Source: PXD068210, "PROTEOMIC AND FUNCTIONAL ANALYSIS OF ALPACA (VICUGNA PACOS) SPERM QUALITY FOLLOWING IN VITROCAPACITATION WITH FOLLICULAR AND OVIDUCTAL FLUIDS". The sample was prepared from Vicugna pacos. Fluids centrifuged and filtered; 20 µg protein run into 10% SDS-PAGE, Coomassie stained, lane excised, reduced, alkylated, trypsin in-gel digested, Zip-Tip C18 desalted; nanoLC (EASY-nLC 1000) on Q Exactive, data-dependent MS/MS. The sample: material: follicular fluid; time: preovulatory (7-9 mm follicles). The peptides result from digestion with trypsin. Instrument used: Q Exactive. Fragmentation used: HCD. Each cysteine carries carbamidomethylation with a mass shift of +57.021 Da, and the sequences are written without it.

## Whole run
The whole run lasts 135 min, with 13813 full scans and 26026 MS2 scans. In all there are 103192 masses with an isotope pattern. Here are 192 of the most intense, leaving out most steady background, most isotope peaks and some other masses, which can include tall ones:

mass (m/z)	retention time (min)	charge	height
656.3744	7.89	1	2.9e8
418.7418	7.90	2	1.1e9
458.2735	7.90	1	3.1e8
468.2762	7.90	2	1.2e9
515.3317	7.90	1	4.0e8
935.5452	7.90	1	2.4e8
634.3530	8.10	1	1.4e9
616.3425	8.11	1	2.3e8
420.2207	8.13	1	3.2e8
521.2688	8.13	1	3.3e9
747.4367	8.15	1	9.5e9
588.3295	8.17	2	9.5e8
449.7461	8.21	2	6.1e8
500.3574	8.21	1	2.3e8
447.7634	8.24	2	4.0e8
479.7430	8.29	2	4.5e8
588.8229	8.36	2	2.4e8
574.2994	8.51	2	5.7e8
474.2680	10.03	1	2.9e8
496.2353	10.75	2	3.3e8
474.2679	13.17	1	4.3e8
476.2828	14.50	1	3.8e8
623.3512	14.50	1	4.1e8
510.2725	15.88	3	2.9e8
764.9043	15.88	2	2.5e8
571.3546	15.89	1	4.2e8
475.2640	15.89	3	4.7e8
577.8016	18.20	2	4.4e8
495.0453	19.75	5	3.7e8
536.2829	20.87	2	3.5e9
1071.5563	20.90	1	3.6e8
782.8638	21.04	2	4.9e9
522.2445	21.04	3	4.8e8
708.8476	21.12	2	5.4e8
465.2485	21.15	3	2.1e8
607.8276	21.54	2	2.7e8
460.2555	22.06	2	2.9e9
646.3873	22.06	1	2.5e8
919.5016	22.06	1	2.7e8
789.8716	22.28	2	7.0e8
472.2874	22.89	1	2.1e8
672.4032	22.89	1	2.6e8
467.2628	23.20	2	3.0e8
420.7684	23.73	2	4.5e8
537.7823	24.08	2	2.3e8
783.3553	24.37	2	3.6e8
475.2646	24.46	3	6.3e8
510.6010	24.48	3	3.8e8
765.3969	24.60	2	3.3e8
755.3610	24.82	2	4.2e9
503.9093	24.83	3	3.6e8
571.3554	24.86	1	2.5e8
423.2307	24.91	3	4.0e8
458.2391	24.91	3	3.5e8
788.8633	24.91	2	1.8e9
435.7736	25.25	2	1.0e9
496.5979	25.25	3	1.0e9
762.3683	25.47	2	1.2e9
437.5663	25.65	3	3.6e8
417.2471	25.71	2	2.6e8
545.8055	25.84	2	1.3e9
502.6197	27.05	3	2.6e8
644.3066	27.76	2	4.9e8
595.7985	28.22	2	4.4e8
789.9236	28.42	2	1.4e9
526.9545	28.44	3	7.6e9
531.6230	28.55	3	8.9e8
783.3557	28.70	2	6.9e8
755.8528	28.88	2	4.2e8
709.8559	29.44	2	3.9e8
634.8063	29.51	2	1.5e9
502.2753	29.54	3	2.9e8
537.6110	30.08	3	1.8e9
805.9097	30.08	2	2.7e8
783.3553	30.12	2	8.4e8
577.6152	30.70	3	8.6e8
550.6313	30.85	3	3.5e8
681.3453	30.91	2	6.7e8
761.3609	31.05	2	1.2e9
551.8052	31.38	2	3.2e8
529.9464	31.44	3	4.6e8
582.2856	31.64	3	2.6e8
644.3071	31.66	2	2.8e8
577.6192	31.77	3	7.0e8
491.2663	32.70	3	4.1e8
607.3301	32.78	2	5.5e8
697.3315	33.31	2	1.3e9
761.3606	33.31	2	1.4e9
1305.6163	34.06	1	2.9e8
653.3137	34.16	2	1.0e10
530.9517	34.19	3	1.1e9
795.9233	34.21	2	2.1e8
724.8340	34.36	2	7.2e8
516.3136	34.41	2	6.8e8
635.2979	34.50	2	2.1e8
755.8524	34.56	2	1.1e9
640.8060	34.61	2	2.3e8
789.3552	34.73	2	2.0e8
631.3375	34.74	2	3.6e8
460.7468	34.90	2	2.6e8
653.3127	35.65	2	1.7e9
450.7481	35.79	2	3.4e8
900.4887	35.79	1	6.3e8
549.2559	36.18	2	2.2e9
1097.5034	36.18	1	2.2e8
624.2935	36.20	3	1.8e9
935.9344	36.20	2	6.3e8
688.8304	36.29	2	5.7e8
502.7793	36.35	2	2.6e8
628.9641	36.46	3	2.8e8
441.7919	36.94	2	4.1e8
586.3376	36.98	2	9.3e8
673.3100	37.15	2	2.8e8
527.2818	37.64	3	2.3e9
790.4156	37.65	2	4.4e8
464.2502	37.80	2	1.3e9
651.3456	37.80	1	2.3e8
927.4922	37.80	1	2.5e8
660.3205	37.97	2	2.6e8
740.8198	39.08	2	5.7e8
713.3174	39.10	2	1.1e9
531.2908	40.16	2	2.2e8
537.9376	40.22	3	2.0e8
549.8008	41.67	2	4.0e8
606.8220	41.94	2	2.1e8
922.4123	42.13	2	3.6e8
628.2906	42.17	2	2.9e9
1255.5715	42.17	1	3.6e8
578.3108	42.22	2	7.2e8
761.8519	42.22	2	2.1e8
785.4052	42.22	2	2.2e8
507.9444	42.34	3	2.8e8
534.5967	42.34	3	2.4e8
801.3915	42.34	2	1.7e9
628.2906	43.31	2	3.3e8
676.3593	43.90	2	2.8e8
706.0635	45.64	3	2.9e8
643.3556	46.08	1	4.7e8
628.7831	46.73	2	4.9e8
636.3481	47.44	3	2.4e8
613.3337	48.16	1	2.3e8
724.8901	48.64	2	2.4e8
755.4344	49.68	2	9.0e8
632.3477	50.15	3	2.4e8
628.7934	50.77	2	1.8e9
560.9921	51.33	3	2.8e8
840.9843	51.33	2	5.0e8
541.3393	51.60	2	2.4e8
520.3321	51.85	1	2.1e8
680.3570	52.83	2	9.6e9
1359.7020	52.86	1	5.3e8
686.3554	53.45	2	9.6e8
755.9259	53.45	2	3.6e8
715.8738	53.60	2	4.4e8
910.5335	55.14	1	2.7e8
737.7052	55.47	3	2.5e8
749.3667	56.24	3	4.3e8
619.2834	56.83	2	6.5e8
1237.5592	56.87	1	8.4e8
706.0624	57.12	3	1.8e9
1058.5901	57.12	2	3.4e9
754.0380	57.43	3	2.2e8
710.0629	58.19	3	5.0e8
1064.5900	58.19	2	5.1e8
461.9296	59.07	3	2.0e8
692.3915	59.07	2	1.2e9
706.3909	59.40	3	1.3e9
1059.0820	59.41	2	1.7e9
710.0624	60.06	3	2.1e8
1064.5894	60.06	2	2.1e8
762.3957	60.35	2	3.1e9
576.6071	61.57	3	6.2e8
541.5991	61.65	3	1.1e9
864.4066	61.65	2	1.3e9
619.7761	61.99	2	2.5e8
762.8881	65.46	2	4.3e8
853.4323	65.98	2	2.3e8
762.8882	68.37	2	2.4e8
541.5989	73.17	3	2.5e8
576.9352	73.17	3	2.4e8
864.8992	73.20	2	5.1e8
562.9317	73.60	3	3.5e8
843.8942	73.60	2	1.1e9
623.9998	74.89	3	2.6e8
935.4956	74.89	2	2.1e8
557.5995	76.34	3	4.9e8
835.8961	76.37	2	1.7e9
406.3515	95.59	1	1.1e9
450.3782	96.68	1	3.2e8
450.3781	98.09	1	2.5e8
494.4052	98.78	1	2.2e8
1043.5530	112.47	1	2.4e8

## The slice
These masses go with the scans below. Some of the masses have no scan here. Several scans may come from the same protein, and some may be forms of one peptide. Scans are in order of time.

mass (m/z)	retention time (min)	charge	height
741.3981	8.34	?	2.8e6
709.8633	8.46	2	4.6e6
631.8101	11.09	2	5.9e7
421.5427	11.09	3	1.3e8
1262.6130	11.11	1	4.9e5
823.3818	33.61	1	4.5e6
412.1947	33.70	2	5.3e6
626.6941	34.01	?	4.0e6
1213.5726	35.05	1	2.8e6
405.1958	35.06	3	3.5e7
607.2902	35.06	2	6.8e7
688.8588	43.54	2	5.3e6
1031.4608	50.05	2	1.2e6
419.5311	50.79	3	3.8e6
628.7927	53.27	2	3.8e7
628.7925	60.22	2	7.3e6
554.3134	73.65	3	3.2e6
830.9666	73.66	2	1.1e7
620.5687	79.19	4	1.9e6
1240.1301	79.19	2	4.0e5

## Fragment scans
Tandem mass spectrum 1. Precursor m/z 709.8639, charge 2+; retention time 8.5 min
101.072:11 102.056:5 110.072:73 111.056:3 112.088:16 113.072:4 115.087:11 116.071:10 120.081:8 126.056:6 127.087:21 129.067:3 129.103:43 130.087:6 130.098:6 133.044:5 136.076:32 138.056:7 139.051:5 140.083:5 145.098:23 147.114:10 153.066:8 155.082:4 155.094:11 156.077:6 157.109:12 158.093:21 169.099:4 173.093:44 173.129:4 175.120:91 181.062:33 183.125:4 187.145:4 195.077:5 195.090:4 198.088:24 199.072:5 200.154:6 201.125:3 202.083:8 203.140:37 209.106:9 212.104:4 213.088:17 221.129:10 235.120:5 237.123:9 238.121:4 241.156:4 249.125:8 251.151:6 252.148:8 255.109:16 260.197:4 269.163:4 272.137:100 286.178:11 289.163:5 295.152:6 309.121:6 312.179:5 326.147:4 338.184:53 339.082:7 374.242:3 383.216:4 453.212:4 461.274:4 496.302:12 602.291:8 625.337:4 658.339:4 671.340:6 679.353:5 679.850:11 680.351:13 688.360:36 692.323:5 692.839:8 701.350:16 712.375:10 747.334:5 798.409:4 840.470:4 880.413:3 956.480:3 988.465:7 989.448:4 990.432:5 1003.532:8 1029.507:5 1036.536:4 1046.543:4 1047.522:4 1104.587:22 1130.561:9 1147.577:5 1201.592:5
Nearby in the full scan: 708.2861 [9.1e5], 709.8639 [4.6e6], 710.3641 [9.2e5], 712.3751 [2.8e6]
Identified fragments: none
Best match: no confident match

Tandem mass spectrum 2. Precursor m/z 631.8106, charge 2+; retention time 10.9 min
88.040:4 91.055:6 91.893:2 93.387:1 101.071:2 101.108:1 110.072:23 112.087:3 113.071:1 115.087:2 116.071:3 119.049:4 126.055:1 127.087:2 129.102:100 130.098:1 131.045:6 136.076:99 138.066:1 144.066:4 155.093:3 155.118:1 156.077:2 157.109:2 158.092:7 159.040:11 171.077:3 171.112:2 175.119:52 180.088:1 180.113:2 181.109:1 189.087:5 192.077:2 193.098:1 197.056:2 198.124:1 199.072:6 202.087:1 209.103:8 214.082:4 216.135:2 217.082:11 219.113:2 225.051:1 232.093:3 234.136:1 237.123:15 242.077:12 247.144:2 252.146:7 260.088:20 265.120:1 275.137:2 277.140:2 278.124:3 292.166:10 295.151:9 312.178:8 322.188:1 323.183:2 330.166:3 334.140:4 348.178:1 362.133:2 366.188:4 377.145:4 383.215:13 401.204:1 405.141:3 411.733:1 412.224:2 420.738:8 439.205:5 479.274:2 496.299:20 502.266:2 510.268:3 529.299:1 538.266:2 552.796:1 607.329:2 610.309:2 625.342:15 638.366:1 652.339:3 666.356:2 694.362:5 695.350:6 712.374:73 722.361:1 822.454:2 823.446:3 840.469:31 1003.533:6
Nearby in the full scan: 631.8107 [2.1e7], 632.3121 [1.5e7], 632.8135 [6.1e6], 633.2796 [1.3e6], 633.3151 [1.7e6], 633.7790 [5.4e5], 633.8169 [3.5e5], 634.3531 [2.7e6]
Identified fragments: 88.040 (D immonium); 101.108 (K immonium); 110.072 (H immonium); 112.087 (R-NH3 immonium); 131.045 (a(1)+); 136.076 (Y immonium); 157.109 (y(1)-H2O+); 158.092 (y(1)-NH3+); 159.040 (b(1)+); 175.119 (y(1)+); 181.109 (internal AH-CO); 189.087 (internal SE-CO); 198.124 (internal KS-H2O); 199.072 (internal SE-H2O); 209.103 (internal AH); 216.135 (internal KS); 217.082 (internal SE); 232.093 (a(2)+); 237.123 (internal TY-CO); 242.077 (b(2)-H2O+); 260.088 (b(2)+); 265.120 (internal TY); 292.166 (internal YK); 295.151 (y(2)-NH3+); 312.178 (y(2)+); 322.188 (internal IAH); 330.166 (internal SEI); 348.178 (y(6)-NH3++); 366.188 (y(3)-NH3+); 383.215 (y(3)+); 401.204 (internal SEIA); 405.141 (b(3)-H2O+); 411.733 (y(7)-H2O++); 412.224 (y(7)-NH3++); 420.738 (y(7)++); 479.274 (y(4)-NH3+); 496.299 (y(4)+); 502.266 (y(8)++); 552.796 (y(9)++); 607.329 (y(5)-H2O+); 625.342 (y(5)+); 694.362 (y(6)-H2O+); 695.350 (y(6)-NH3+); 712.374 (y(6)+); 822.454 (y(7)-H2O+); 823.446 (y(7)-NH3+); 840.469 (y(7)+); 1003.533 (y(8)+)
Best match: (carb)-DTYKSEIAHR (fairly confident)

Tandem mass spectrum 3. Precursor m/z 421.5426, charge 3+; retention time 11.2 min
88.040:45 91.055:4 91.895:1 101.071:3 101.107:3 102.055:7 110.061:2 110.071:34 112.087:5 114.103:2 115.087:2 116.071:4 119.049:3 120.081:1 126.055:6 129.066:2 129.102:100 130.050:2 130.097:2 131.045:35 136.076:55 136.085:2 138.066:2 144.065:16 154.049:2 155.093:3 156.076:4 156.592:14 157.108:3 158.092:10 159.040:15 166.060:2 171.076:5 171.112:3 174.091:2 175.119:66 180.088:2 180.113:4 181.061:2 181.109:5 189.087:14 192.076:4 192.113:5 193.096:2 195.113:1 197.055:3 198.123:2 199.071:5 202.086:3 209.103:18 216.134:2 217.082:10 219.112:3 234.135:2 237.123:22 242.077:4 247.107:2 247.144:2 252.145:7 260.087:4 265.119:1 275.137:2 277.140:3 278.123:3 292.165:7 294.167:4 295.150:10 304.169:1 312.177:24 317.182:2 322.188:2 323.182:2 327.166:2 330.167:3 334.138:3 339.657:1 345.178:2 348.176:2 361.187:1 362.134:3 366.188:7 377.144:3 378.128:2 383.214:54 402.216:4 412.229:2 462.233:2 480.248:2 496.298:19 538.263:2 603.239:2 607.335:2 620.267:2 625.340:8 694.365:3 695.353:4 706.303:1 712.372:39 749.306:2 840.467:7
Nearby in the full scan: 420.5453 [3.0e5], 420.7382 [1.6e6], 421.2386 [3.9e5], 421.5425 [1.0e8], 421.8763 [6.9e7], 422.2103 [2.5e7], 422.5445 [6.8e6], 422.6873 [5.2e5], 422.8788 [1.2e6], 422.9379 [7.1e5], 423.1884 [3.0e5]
Same neutral mass as scan 2, at another charge and at about the same time. Shared peaks include scan 2's b(2)+, y(1)+, y(2)+, y(3)+, y(4)+, y(5)+, y(6)+ and y(7)+.
Identified fragments: 88.040 (D immonium); 101.107 (K immonium); 102.055 (E immonium); 110.071 (H immonium); 112.087 (R-NH3 immonium); 131.045 (a(1)+); 136.076 (Y immonium); 156.592 (y(2)++); 157.108 (y(1)-H2O+); 158.092 (y(1)-NH3+); 159.040 (b(1)+); 175.119 (y(1)+); 181.109 (internal AH-CO); 189.087 (internal SE-CO); 192.113 (y(3)++); 198.123 (internal KS-H2O); 199.071 (internal SE-H2O); 209.103 (internal AH); 216.134 (internal KS); 217.082 (internal SE); 237.123 (internal TY-CO); 242.077 (b(2)-H2O+); 247.107 (internal TY-H2O); 260.087 (b(2)+); 265.119 (internal TY); 292.165 (internal YK); 294.167 (y(2)-H2O+); 295.150 (y(2)-NH3+); 304.169 (y(5)-H2O++); 312.177 (y(2)+); 322.188 (internal IAH); 327.166 (internal KSE-H2O); 330.167 (internal SEI); 345.178 (internal KSE); 348.176 (y(6)-NH3++); 366.188 (y(3)-NH3+); 383.214 (y(3)+); 480.248 (internal TYKS); 496.298 (y(4)+); 607.335 (y(5)-H2O+); 620.267 (b(5)-H2O+); 625.340 (y(5)+); 694.365 (y(6)-H2O+); 695.353 (y(6)-NH3+); 712.372 (y(6)+); 749.306 (b(6)-H2O+); 840.467 (y(7)+)
Best match: (carb)-DTYKSEIAHR (leaning); alternatively DTYK(carb)SEIAHR (doubtful)

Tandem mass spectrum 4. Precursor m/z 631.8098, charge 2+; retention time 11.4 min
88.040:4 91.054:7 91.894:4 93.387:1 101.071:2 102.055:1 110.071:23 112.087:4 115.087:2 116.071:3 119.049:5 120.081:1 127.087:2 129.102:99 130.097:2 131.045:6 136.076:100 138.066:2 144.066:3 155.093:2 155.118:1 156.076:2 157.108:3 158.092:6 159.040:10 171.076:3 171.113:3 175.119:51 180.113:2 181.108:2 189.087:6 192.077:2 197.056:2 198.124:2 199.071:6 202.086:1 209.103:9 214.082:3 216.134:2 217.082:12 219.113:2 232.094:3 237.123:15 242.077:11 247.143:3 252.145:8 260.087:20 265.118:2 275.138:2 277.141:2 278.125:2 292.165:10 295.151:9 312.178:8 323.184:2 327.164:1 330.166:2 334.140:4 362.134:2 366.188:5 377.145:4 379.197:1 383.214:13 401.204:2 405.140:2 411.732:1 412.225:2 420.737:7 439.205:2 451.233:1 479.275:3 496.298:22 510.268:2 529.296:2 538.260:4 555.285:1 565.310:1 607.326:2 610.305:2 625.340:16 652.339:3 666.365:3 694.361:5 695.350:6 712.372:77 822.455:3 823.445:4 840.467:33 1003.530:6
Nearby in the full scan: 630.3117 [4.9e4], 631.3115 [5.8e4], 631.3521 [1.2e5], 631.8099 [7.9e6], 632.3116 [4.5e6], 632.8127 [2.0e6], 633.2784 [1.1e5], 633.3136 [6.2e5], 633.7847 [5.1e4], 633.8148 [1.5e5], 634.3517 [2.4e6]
The same precursor as scan 2. Recurring here: scan 2's y(2)+, y(3)+, y(4)+, y(5)+, y(6)+, y(7)+, y(7)++ and y(8)+.
Identified fragments: 88.040 (D immonium); 102.055 (E immonium); 110.071 (H immonium); 112.087 (R-NH3 immonium); 131.045 (a(1)+); 136.076 (Y immonium); 157.108 (y(1)-H2O+); 158.092 (y(1)-NH3+); 159.040 (b(1)+); 175.119 (y(1)+); 181.108 (internal AH-CO); 189.087 (internal SE-CO); 198.124 (internal KS-H2O); 199.071 (internal SE-H2O); 209.103 (internal AH); 216.134 (internal KS); 217.082 (internal SE); 232.094 (a(2)+); 237.123 (internal TY-CO); 242.077 (b(2)-H2O+); 260.087 (b(2)+); 265.118 (internal TY); 292.165 (internal YK); 295.151 (y(2)-NH3+); 312.178 (y(2)+); 330.166 (internal SEI); 366.188 (y(3)-NH3+); 379.197 (internal YKS); 383.214 (y(3)+); 401.204 (internal SEIA); 405.140 (b(3)-H2O+); 411.732 (y(7)-H2O++); 412.225 (y(7)-NH3++); 420.737 (y(7)++); 479.275 (y(4)-NH3+); 496.298 (y(4)+); 607.326 (y(5)-H2O+); 625.340 (y(5)+); 694.361 (y(6)-H2O+); 695.350 (y(6)-NH3+); 712.372 (y(6)+); 822.455 (y(7)-H2O+); 823.445 (y(7)-NH3+); 840.467 (y(7)+); 1003.530 (y(8)+)
Best match: (carb)-DTYKSEIAHR (fairly confident)

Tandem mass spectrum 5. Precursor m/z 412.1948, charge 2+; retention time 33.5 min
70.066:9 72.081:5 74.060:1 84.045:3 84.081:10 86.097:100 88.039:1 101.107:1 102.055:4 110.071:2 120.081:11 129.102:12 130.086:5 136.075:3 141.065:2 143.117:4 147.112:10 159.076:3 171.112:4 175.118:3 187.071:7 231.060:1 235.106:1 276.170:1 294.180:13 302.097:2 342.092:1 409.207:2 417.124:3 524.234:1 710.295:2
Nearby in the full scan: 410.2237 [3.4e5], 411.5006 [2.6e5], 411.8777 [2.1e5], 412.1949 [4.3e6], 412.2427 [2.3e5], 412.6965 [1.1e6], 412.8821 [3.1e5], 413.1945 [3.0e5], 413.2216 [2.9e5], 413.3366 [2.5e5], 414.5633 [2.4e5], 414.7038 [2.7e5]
Identified fragments: 84.045 (E-H2O immonium); 84.081 (K-NH3 immonium); 86.097 (L/I immonium); 88.039 (D immonium); 101.107 (K immonium); 102.055 (E immonium); 120.081 (F immonium); 129.102 (y(1)-H2O+); 130.086 (y(1)-NH3+); 143.117 (a(2)+); 147.112 (y(1)+); 159.076 (internal GE-CO); 171.112 (b(2)+); 187.071 (internal GE); 231.060 (internal DD); 276.170 (y(2)-H2O+); 294.180 (y(2)+); 302.097 (internal GED); 409.207 (y(3)+); 417.124 (internal GEDD); 524.234 (y(4)+); 710.295 (y(6)+)
Best match: LGEDDFK (confident)

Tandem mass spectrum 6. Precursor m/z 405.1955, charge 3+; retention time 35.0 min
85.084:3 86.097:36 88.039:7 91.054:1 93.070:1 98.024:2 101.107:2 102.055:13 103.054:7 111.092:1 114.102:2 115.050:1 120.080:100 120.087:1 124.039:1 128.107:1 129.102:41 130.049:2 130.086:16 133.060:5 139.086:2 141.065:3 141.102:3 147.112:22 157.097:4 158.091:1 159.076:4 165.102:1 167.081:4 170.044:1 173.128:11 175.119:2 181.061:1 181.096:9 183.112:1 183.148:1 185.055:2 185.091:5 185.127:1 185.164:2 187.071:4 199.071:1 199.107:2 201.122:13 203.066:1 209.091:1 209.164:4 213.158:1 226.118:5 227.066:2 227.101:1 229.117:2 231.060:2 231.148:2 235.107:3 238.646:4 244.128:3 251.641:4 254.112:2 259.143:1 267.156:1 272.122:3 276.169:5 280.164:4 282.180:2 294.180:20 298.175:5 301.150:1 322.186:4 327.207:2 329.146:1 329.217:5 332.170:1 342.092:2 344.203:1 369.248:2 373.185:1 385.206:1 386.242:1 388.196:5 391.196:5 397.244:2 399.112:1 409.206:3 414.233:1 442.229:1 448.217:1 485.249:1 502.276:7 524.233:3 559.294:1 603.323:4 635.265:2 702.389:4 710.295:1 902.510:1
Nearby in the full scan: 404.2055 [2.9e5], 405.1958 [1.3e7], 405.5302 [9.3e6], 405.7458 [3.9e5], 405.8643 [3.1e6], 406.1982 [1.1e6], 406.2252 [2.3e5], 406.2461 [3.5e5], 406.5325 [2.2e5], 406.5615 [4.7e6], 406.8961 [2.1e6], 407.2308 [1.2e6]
Against scan 5, this peptide measures about 390.19 Da heavier. The peaks in common include scan 5's y(1)+, y(2)+, y(3)+, y(4)+ and y(6)+.
Identified fragments: 86.097 (L/I immonium); 88.039 (D immonium); 101.107 (K immonium); 102.055 (E immonium); 120.080 (F immonium); 129.102 (y(1)-H2O+); 130.086 (y(1)-NH3+); 147.112 (y(1)+); 159.076 (internal GE-CO); 187.071 (internal GE); 201.122 (internal DL-CO); 203.066 (internal DD-CO); 229.117 (internal DL); 231.060 (internal DD); 244.128 (b(4)-NH3++); 259.143 (b(2)-NH3+); 276.169 (b(2)+); 294.180 (y(2)+); 373.185 (b(3)-H2O+); 391.196 (b(3)+); 409.206 (y(3)+); 414.233 (internal KDLG); 524.233 (y(4)+); 635.265 (y(5)-H2O+); 710.295 (y(6)+)
Best match: FKDLGEDDFK (confident)

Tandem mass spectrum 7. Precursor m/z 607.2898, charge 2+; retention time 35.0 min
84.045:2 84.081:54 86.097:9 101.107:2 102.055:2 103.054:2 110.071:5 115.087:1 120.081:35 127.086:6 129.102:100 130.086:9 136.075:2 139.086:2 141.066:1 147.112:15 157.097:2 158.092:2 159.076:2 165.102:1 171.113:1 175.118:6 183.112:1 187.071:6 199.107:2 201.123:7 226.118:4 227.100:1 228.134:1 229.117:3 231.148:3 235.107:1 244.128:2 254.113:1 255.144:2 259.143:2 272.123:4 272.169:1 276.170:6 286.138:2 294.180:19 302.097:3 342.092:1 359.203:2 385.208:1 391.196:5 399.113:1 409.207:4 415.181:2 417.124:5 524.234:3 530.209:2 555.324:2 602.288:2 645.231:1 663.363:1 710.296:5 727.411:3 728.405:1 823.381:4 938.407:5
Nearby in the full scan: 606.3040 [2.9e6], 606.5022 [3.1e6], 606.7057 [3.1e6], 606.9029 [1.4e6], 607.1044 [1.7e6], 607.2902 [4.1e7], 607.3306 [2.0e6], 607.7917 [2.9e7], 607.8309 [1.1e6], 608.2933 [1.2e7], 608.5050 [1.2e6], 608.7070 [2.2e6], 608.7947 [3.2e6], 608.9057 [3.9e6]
The same neutral mass as scan 6, at another charge and at about the same time. The peaks in common include scan 6's b(2)+, b(3)+, y(1)+, y(2)+, y(3)+, y(4)+ and y(6)+.
Identified fragments: 84.045 (E-H2O immonium); 84.081 (K-NH3 immonium); 86.097 (L/I immonium); 101.107 (K immonium); 102.055 (E immonium); 120.081 (F immonium); 129.102 (y(1)-H2O+); 130.086 (y(1)-NH3+); 147.112 (y(1)+); 259.143 (b(2)-NH3+); 276.170 (b(2)+); 286.138 (internal DLG); 294.180 (y(2)+); 302.097 (internal GED); 391.196 (b(3)+); 409.207 (y(3)+); 415.181 (internal DLGE); 417.124 (internal GEDD); 524.234 (y(4)+); 710.296 (y(6)+); 823.381 (y(7)+); 938.407 (y(8)+)
Best match: FKDLGEDDFK (confident)

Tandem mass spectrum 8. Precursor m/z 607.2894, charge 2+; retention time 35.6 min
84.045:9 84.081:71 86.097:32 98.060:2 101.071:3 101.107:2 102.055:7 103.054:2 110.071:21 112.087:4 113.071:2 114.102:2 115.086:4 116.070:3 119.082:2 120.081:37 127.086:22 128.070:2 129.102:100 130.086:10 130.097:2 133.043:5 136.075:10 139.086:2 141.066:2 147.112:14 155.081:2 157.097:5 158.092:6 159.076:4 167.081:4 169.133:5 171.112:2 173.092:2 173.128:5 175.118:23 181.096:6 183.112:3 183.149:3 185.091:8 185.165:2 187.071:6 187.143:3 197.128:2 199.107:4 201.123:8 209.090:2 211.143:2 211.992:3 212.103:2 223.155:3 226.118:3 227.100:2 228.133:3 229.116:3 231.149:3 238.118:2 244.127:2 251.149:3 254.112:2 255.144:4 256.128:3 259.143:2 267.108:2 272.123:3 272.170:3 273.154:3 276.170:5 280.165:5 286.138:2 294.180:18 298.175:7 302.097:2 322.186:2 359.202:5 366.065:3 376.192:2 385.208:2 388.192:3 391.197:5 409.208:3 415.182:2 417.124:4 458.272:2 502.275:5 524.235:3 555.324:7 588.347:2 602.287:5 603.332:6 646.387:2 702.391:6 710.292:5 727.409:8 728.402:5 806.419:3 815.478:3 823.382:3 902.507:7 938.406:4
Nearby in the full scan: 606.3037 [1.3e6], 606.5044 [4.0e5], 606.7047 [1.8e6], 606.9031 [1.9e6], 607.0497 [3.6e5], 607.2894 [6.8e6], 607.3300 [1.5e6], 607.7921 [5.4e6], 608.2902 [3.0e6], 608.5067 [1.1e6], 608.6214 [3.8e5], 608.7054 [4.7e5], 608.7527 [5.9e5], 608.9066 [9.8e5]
Same neutral mass as scan 6, in a different charge state. The peaks in common include that scan's b(2)+, b(3)+, y(1)+, y(2)+, y(3)+, y(4)+ and y(6)+.
Identified fragments: 84.045 (E-H2O immonium); 84.081 (K-NH3 immonium); 86.097 (L/I immonium); 101.107 (K immonium); 102.055 (E immonium); 120.081 (F immonium); 129.102 (y(1)-H2O+); 130.086 (y(1)-NH3+); 147.112 (y(1)+); 259.143 (b(2)-NH3+); 276.170 (b(2)+); 286.138 (internal DLG); 294.180 (y(2)+); 302.097 (internal GED); 391.197 (b(3)+); 409.208 (y(3)+); 415.182 (internal DLGE); 417.124 (internal GEDD); 524.235 (y(4)+); 710.292 (y(6)+); 823.382 (y(7)+); 938.406 (y(8)+)
Best match: FKDLGEDDFK (confident)

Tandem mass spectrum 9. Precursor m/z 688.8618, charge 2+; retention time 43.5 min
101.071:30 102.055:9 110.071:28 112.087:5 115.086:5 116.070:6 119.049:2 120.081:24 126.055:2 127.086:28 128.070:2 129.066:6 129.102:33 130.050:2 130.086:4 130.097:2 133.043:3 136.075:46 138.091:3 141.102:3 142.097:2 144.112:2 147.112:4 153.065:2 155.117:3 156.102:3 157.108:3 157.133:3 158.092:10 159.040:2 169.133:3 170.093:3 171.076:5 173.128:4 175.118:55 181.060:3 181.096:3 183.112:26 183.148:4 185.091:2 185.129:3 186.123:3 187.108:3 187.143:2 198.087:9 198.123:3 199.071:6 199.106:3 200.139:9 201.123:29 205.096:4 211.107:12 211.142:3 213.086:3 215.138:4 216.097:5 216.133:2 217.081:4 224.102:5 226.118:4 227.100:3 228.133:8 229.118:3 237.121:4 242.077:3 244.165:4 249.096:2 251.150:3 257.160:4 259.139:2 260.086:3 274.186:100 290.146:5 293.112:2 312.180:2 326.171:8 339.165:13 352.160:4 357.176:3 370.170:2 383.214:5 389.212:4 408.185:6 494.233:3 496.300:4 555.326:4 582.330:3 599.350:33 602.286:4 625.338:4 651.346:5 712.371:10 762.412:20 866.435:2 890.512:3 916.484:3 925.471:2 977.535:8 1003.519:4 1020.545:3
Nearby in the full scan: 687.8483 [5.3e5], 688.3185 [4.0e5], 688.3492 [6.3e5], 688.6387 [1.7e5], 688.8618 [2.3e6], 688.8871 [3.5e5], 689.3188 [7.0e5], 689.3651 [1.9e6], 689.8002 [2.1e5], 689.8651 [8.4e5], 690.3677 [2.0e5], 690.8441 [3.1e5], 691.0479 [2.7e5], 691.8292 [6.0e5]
Identified fragments: 102.055 (E immonium); 110.071 (H immonium); 112.087 (R-NH3 immonium); 136.075 (Y immonium); 157.108 (y(1)-H2O+); 158.092 (y(1)-NH3+); 175.118 (y(1)+); 312.180 (y(2)+); 383.214 (y(3)+); 496.300 (y(4)+); 625.338 (y(5)+); 712.371 (y(6)+); 1003.519 (y(8)+)
Best match: RDTYKSEIAHR with an M+1 precursor (leaning)

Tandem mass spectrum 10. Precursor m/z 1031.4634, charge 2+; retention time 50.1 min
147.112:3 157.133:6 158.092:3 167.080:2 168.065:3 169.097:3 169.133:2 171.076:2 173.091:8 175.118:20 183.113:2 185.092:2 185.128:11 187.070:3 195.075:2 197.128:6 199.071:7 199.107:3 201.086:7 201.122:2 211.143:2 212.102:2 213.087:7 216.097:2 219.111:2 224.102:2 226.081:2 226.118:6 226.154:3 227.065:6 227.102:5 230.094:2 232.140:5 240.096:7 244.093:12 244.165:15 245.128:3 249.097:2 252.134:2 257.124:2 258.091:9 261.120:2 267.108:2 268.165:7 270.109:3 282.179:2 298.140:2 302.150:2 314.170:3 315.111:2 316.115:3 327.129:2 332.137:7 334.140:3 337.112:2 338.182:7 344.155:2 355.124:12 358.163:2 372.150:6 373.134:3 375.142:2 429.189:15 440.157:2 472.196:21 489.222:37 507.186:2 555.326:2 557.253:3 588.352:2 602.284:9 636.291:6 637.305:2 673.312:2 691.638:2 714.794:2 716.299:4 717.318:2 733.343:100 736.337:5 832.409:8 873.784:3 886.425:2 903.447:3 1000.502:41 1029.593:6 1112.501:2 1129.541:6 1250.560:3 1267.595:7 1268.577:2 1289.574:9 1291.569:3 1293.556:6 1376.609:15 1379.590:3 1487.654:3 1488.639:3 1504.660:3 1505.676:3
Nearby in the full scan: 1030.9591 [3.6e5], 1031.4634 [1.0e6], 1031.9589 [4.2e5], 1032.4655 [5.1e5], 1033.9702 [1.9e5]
Identified fragments: 157.133 (a(2)+); 158.092 (y(1)-NH3+); 169.097 (internal PA); 169.133 (internal VP-CO); 173.091 (internal AE-CO); 175.118 (y(1)+); 185.128 (b(2)+); 197.128 (internal VP); 199.107 (internal EP-CO); 201.086 (internal AE); 216.097 (internal QS); 227.102 (internal EP); 230.094 (internal PC-CO); 232.140 (y(2)+); 244.093 (internal DQ); 245.128 (internal PF); 257.124 (internal QQ); 258.091 (internal PC); 268.165 (internal PAV); 298.140 (internal EPA); 314.170 (b(3)+); 315.111 (internal PCG); 316.115 (internal AED); 344.155 (internal QQS); 355.124 (internal EDQ-H2O); 372.150 (internal DQQ); 373.134 (internal EDQ); 375.142 (y(3)-NH3+); 472.196 (y(4)-NH3+); 489.222 (y(4)+); 557.253 (b(5)+); 636.291 (y(5)+); 733.343 (y(6)+); 832.409 (y(7)+); 886.425 (y(8)-NH3+); 903.447 (y(8)+); 1000.502 (y(9)+); 1129.541 (y(10)+); 1289.574 (y(11)+); 1376.609 (y(12)+); 1504.660 (y(13)+); 1505.676 (y(13)+ isotope)
Best match: LAEDQQSCEPAVPFPCGR with an M+1 precursor (confident)

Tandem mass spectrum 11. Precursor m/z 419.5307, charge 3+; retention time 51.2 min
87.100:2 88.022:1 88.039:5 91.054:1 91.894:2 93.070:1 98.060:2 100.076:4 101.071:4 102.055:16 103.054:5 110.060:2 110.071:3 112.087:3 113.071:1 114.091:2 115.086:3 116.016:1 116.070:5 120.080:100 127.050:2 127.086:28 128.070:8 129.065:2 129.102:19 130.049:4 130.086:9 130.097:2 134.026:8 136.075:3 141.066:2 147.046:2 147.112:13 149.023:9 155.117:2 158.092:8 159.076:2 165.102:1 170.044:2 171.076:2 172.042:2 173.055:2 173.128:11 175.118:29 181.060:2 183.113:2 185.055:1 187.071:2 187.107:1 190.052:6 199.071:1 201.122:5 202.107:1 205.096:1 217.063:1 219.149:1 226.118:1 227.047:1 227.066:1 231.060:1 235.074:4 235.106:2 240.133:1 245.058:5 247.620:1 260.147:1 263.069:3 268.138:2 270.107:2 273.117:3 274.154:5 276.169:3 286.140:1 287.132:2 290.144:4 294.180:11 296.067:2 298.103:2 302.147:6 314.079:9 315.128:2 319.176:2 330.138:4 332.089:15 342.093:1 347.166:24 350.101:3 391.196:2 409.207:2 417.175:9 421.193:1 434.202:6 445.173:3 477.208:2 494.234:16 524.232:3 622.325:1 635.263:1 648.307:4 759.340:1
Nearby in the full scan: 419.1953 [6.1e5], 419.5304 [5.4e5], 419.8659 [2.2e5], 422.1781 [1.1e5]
Against scan 7, the neutral mass is about 43.01 Da heavier. Shared peaks include that scan's y(1)+, y(2)+, y(3)+ and y(4)+. Shifted by that mass: that scan's b(2)+ to 319.176, b(3)+ to 434.202.
Identified fragments: 88.039 (D immonium); 102.055 (E immonium); 120.080 (F immonium); 129.102 (y(1)-H2O+); 130.086 (y(1)-NH3+); 147.112 (y(1)+); 276.169 (y(2)-H2O+); 286.140 (internal DLG); 294.180 (y(2)+); 302.147 (b(2)-NH3+); 319.176 (b(2)+); 391.196 (y(3)-H2O+); 409.207 (y(3)+); 417.175 (b(3)-NH3+); 434.202 (b(3)+); 524.232 (y(4)+); 635.263 (y(5)-H2O+)
Best match: FK(carb)DLGEDDFK (tentative); alternatively (carb)-FKDLGEDDFK (doubtful)

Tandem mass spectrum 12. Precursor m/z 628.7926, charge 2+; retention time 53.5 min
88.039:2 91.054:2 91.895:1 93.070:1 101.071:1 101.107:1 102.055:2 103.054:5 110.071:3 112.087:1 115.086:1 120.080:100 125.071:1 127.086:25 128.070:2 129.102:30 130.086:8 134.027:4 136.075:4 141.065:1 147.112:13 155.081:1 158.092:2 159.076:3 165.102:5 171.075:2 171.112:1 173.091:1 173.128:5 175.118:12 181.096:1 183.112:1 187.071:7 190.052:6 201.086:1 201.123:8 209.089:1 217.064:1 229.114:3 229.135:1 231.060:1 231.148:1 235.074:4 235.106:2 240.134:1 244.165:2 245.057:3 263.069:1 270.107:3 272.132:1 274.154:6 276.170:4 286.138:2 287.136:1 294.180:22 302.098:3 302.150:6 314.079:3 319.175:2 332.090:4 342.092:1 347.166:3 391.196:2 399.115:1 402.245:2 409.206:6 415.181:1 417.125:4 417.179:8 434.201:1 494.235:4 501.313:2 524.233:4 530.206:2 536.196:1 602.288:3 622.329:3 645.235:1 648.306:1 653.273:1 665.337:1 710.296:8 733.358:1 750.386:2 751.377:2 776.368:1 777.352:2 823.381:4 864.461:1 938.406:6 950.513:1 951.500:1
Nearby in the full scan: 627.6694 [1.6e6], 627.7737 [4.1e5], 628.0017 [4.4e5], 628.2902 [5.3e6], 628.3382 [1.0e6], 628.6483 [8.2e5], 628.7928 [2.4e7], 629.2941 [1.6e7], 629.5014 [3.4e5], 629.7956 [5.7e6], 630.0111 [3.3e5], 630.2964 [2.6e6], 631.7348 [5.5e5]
Relative to scan 7, this peptide measures about 43.01 Da heavier. Shared peaks include scan 7's y(1)+, y(2)+, y(3)+, y(4)+, y(6)+, y(7)+ and y(8)+. Moved by the same mass: that scan's b(2)+ to 319.175, b(3)+ to 434.201.
Identified fragments: 88.039 (D immonium); 101.107 (K immonium); 102.055 (E immonium); 120.080 (F immonium); 129.102 (y(1)-H2O+); 130.086 (y(1)-NH3+); 147.112 (y(1)+); 159.076 (internal GE-CO); 171.112 (internal LG); 187.071 (internal GE); 231.060 (internal DD); 276.170 (y(2)-H2O+); 286.138 (internal DLG); 287.136 (internal K(carb)D); 294.180 (y(2)+); 302.098 (internal GED); 302.150 (b(2)-NH3+); 319.175 (b(2)+); 391.196 (y(3)-H2O+); 409.206 (y(3)+); 415.181 (internal DLGE); 417.125 (internal GEDD); 417.179 (b(3)-NH3+); 434.201 (b(3)+); 524.233 (y(4)+); 653.273 (y(5)+); 710.296 (y(6)+); 823.381 (y(7)+); 938.406 (y(8)+)
Best match: FK(carb)DLGEDDFK (leaning); alternatively (carb)-FKDLGEDDFK (doubtful)

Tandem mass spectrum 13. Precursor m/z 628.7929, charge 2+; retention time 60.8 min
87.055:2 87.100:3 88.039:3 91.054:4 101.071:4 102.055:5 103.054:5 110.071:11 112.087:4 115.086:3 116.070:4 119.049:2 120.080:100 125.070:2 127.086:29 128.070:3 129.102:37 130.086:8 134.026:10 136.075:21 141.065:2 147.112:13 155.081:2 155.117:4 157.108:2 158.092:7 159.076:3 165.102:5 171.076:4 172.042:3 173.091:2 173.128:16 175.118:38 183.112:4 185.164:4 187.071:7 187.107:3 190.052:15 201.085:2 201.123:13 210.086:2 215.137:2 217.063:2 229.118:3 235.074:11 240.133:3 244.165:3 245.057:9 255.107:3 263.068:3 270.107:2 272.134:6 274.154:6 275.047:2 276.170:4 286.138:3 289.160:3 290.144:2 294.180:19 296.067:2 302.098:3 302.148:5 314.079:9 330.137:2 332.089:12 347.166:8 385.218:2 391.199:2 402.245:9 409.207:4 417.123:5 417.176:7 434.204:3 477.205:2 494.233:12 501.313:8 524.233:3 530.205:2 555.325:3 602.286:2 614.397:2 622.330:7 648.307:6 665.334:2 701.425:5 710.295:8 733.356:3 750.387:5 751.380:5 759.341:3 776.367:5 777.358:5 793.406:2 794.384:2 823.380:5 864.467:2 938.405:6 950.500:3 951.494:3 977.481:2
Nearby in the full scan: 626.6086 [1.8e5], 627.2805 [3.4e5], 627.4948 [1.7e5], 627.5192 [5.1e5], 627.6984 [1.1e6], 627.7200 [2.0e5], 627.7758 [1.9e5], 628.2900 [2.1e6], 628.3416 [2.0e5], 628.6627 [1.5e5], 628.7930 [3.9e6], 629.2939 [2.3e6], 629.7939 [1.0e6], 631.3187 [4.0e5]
Relative to scan 7, the neutral mass is about 43.01 Da heavier. Shared peaks include that scan's y(1)+, y(2)+, y(3)+, y(4)+, y(6)+, y(7)+ and y(8)+. Moved by the same mass: that scan's b(3)+ to 434.204.
Identified fragments: 88.039 (D immonium); 102.055 (E immonium); 120.080 (F immonium); 129.102 (y(1)-H2O+); 130.086 (y(1)-NH3+); 147.112 (y(1)+); 276.170 (y(2)-H2O+); 286.138 (internal DLG); 294.180 (y(2)+); 302.098 (internal GED); 302.148 (b(2)-NH3+); 391.199 (y(3)-H2O+); 409.207 (y(3)+); 417.123 (internal GEDD); 417.176 (b(3)-NH3+); 434.204 (b(3)+); 524.233 (y(4)+); 710.295 (y(6)+); 733.356 (b(6)+); 823.380 (y(7)+); 938.405 (y(8)+)
Best match: FK(carb)DLGEDDFK (tentative); alternatively (carb)-FKDLGEDDFK (doubtful)

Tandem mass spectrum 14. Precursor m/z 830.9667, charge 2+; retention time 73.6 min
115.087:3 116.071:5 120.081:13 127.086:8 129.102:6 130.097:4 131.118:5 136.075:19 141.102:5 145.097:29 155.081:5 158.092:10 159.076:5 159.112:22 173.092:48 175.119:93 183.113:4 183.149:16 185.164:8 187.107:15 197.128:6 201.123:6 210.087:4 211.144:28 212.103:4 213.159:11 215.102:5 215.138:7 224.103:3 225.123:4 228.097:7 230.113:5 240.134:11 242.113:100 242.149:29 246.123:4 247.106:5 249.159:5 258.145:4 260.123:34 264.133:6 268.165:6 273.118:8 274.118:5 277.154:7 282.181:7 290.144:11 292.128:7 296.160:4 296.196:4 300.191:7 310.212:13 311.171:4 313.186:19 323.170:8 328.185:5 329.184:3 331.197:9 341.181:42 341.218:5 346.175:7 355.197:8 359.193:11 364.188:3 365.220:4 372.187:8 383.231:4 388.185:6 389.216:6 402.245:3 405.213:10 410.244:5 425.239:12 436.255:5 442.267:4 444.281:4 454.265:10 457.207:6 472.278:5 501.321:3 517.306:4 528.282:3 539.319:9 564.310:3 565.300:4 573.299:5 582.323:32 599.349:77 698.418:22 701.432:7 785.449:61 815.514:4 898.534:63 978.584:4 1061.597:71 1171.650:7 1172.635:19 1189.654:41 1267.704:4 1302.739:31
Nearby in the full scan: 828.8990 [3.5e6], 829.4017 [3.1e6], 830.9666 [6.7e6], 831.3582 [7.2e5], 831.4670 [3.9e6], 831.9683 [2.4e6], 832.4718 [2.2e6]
Identified fragments: 136.075 (Y immonium); 145.097 (a(2)+); 155.081 (b(2)-H2O+); 158.092 (y(1)-NH3+); 159.076 (internal AS); 159.112 (internal SV-CO); 173.092 (b(2)+); 175.119 (y(1)+); 183.113 (internal LS-H2O); 183.149 (internal PL-CO); 185.164 (internal VL-CO); 187.107 (internal SV); 197.128 (internal VP); 201.123 (internal LS); 211.144 (internal PL); 213.159 (internal VL); 215.102 (internal VD); 240.134 (internal ASV-H2O); 242.113 (b(3)-H2O+); 242.149 (internal LQ); 249.159 (internal YL-CO); 258.145 (internal ASV); 260.123 (b(3)+); 264.133 (internal QY-CO); 273.118 (y(2)-NH3+); 277.154 (internal YL); 282.181 (internal SVL-H2O); 290.144 (y(2)+); 292.128 (internal QY); 300.191 (internal SVL); 310.212 (internal VPL); 328.185 (internal LVD); 331.197 (a(4)+); 341.181 (b(4)-H2O+); 341.218 (internal VLQ); 346.175 (internal YLS-H2O); 359.193 (b(4)+); 364.188 (internal YLS); 372.187 (y(3)-NH3+); 389.216 (y(3)+); 405.213 (internal LQY); 425.239 (internal PLVD); 444.281 (a(5)+); 454.265 (b(5)-H2O+); 472.278 (b(5)+); 582.323 (b(6)-H2O+); 599.349 (y(5)+); 698.418 (y(6)+); 785.449 (y(7)+); 898.534 (y(8)+); 1061.597 (y(9)+); 1171.650 (y(10)-H2O+); 1172.635 (y(10)-NH3+); 1189.654 (y(10)+); 1302.739 (y(11)+)
Best match: TASVLQYLSVPLVDR (confident)

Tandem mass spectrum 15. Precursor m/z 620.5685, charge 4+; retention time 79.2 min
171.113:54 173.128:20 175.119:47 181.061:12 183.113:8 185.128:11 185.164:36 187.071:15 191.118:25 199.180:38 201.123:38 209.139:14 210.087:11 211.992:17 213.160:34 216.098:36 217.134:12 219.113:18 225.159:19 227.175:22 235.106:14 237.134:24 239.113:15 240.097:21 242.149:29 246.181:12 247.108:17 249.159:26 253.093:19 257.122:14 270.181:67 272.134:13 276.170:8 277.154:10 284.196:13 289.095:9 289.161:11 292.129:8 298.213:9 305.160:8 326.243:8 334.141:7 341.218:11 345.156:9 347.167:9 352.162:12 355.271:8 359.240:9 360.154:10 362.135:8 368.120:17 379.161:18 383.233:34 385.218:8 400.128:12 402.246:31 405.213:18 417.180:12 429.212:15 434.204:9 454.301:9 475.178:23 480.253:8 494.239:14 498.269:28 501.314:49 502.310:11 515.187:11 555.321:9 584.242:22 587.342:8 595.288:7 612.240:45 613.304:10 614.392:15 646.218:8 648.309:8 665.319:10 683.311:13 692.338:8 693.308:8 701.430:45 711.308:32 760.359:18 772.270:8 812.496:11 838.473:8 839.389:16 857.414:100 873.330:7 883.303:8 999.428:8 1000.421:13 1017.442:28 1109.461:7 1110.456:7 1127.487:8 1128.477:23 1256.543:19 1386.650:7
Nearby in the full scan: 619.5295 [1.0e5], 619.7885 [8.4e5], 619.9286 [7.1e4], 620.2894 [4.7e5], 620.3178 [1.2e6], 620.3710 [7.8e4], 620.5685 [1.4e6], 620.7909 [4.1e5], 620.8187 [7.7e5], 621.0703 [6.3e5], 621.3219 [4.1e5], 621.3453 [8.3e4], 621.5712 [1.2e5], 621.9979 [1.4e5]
Identified fragments: 171.113 (b(2)+); 246.181 (y(2)+); 270.181 (b(3)+); 298.213 (internal LIA); 326.243 (internal LVL); 352.162 (internal DHV); 360.154 (internal PFD); 368.120 (internal DDH); 379.161 (internal SQY); 383.233 (y(3)+); 405.213 (internal QYL); 429.212 (y(7)++); 434.204 (internal AFSQ); 475.178 (internal PFDD); 480.253 (y(4)-H2O+); 498.269 (y(4)+); 515.187 (internal FDDH); 595.288 (y(5)-H2O+); 612.240 (internal PFDDH); 613.304 (y(5)+); 711.308 (internal PFDDHV); 760.359 (y(6)+); 839.389 (y(13)++); 857.414 (y(7)+); 999.428 (y(8)-H2O+); 1000.421 (y(8)-NH3+); 1017.442 (y(8)+); 1127.487 (y(9)-H2O+); 1128.477 (y(9)-NH3+); 1256.543 (y(10)-NH3+); 1386.650 (y(11)+)
Best match: GLVLIAFSQYLQQCPFDDHVK with an M+1 precursor (confident)

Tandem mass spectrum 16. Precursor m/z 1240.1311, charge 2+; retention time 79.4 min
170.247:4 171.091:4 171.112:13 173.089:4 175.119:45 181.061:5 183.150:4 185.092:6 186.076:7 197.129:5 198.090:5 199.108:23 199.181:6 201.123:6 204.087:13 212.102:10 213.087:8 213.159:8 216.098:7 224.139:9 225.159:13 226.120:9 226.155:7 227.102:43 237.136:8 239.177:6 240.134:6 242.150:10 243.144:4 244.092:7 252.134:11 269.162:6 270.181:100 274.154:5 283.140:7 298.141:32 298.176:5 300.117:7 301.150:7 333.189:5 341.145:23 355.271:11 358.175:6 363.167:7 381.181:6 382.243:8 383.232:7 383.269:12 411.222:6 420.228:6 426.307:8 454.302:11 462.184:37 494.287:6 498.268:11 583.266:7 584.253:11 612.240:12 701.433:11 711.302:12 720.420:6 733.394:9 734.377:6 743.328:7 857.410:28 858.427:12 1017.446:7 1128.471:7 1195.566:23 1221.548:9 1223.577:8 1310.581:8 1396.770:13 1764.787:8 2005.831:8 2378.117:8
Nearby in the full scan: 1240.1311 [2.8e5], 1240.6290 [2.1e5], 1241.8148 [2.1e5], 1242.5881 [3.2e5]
Identified fragments: 171.112 (b(2)+); 270.181 (b(3)+); 355.271 (a(4)+); 363.167 (internal FSQ); 383.269 (b(4)+); 498.268 (y(4)+); 612.240 (internal PFDDH); 743.328 (y(6)-NH3+); 857.410 (y(7)+); 1017.446 (y(8)+); 1128.471 (y(9)-NH3+); 1764.787 (y(14)+)
Best match: GLVLIAFSQYLQQCPFDDHVK with an M+1 precursor (fairly confident)

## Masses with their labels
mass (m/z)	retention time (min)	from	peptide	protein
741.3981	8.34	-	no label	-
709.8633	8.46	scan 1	no label	-
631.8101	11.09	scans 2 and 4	(carb)-DTYKSEIAHR	ALB
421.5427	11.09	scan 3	(carb)-DTYKSEIAHR (site uncertain)	ALB
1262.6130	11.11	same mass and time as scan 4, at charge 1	(carb)-DTYKSEIAHR	ALB
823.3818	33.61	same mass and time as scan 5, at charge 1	LGEDDFK	ALB
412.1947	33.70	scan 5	LGEDDFK	ALB
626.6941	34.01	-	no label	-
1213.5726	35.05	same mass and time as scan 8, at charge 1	FKDLGEDDFK	ALB
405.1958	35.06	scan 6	FKDLGEDDFK	ALB
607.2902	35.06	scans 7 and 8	FKDLGEDDFK	ALB
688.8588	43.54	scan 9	RDTYKSEIAHR with an M+1 precursor (uncertain)	ALB, if the peptide is right
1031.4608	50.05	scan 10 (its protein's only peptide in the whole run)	LAEDQQSCEPAVPFPCGR with an M+1 precursor	Coagulation factor IX (A0A6I9IRX3) (rests on one peptide)
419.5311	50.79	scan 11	FK(carb)DLGEDDFK (uncertain)	ALB, if the peptide is right
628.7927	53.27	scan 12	FK(carb)DLGEDDFK (site uncertain)	ALB
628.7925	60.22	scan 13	FK(carb)DLGEDDFK (site uncertain)	ALB
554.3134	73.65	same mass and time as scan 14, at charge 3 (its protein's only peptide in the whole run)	TASVLQYLSVPLVDR	Coagulation factor IX (A0A6I9IRX3) (rests on one peptide)
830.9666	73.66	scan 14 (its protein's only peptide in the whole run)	TASVLQYLSVPLVDR	Coagulation factor IX (A0A6I9IRX3) (rests on one peptide)
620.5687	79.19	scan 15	GLVLIAFSQYLQQCPFDDHVK with an M+1 precursor	ALB
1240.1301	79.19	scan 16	GLVLIAFSQYLQQCPFDDHVK with an M+1 precursor	ALB

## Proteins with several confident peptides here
- Scans 2, 3, 4, 5, 6, 7, 8, 12, 13, 15 and 16: 4 peptides of Albumin (ALB, A0A6I9IHM8). These scans cover residues 25-65 of its 607 residues. Scans 9 and 11 may belong here too.
- Scans 10 and 14: 2 peptides of Coagulation factor IX (F9, A0A6I9IRX3). These scans cover residues 163-180 and 365-379 of its 467 residues.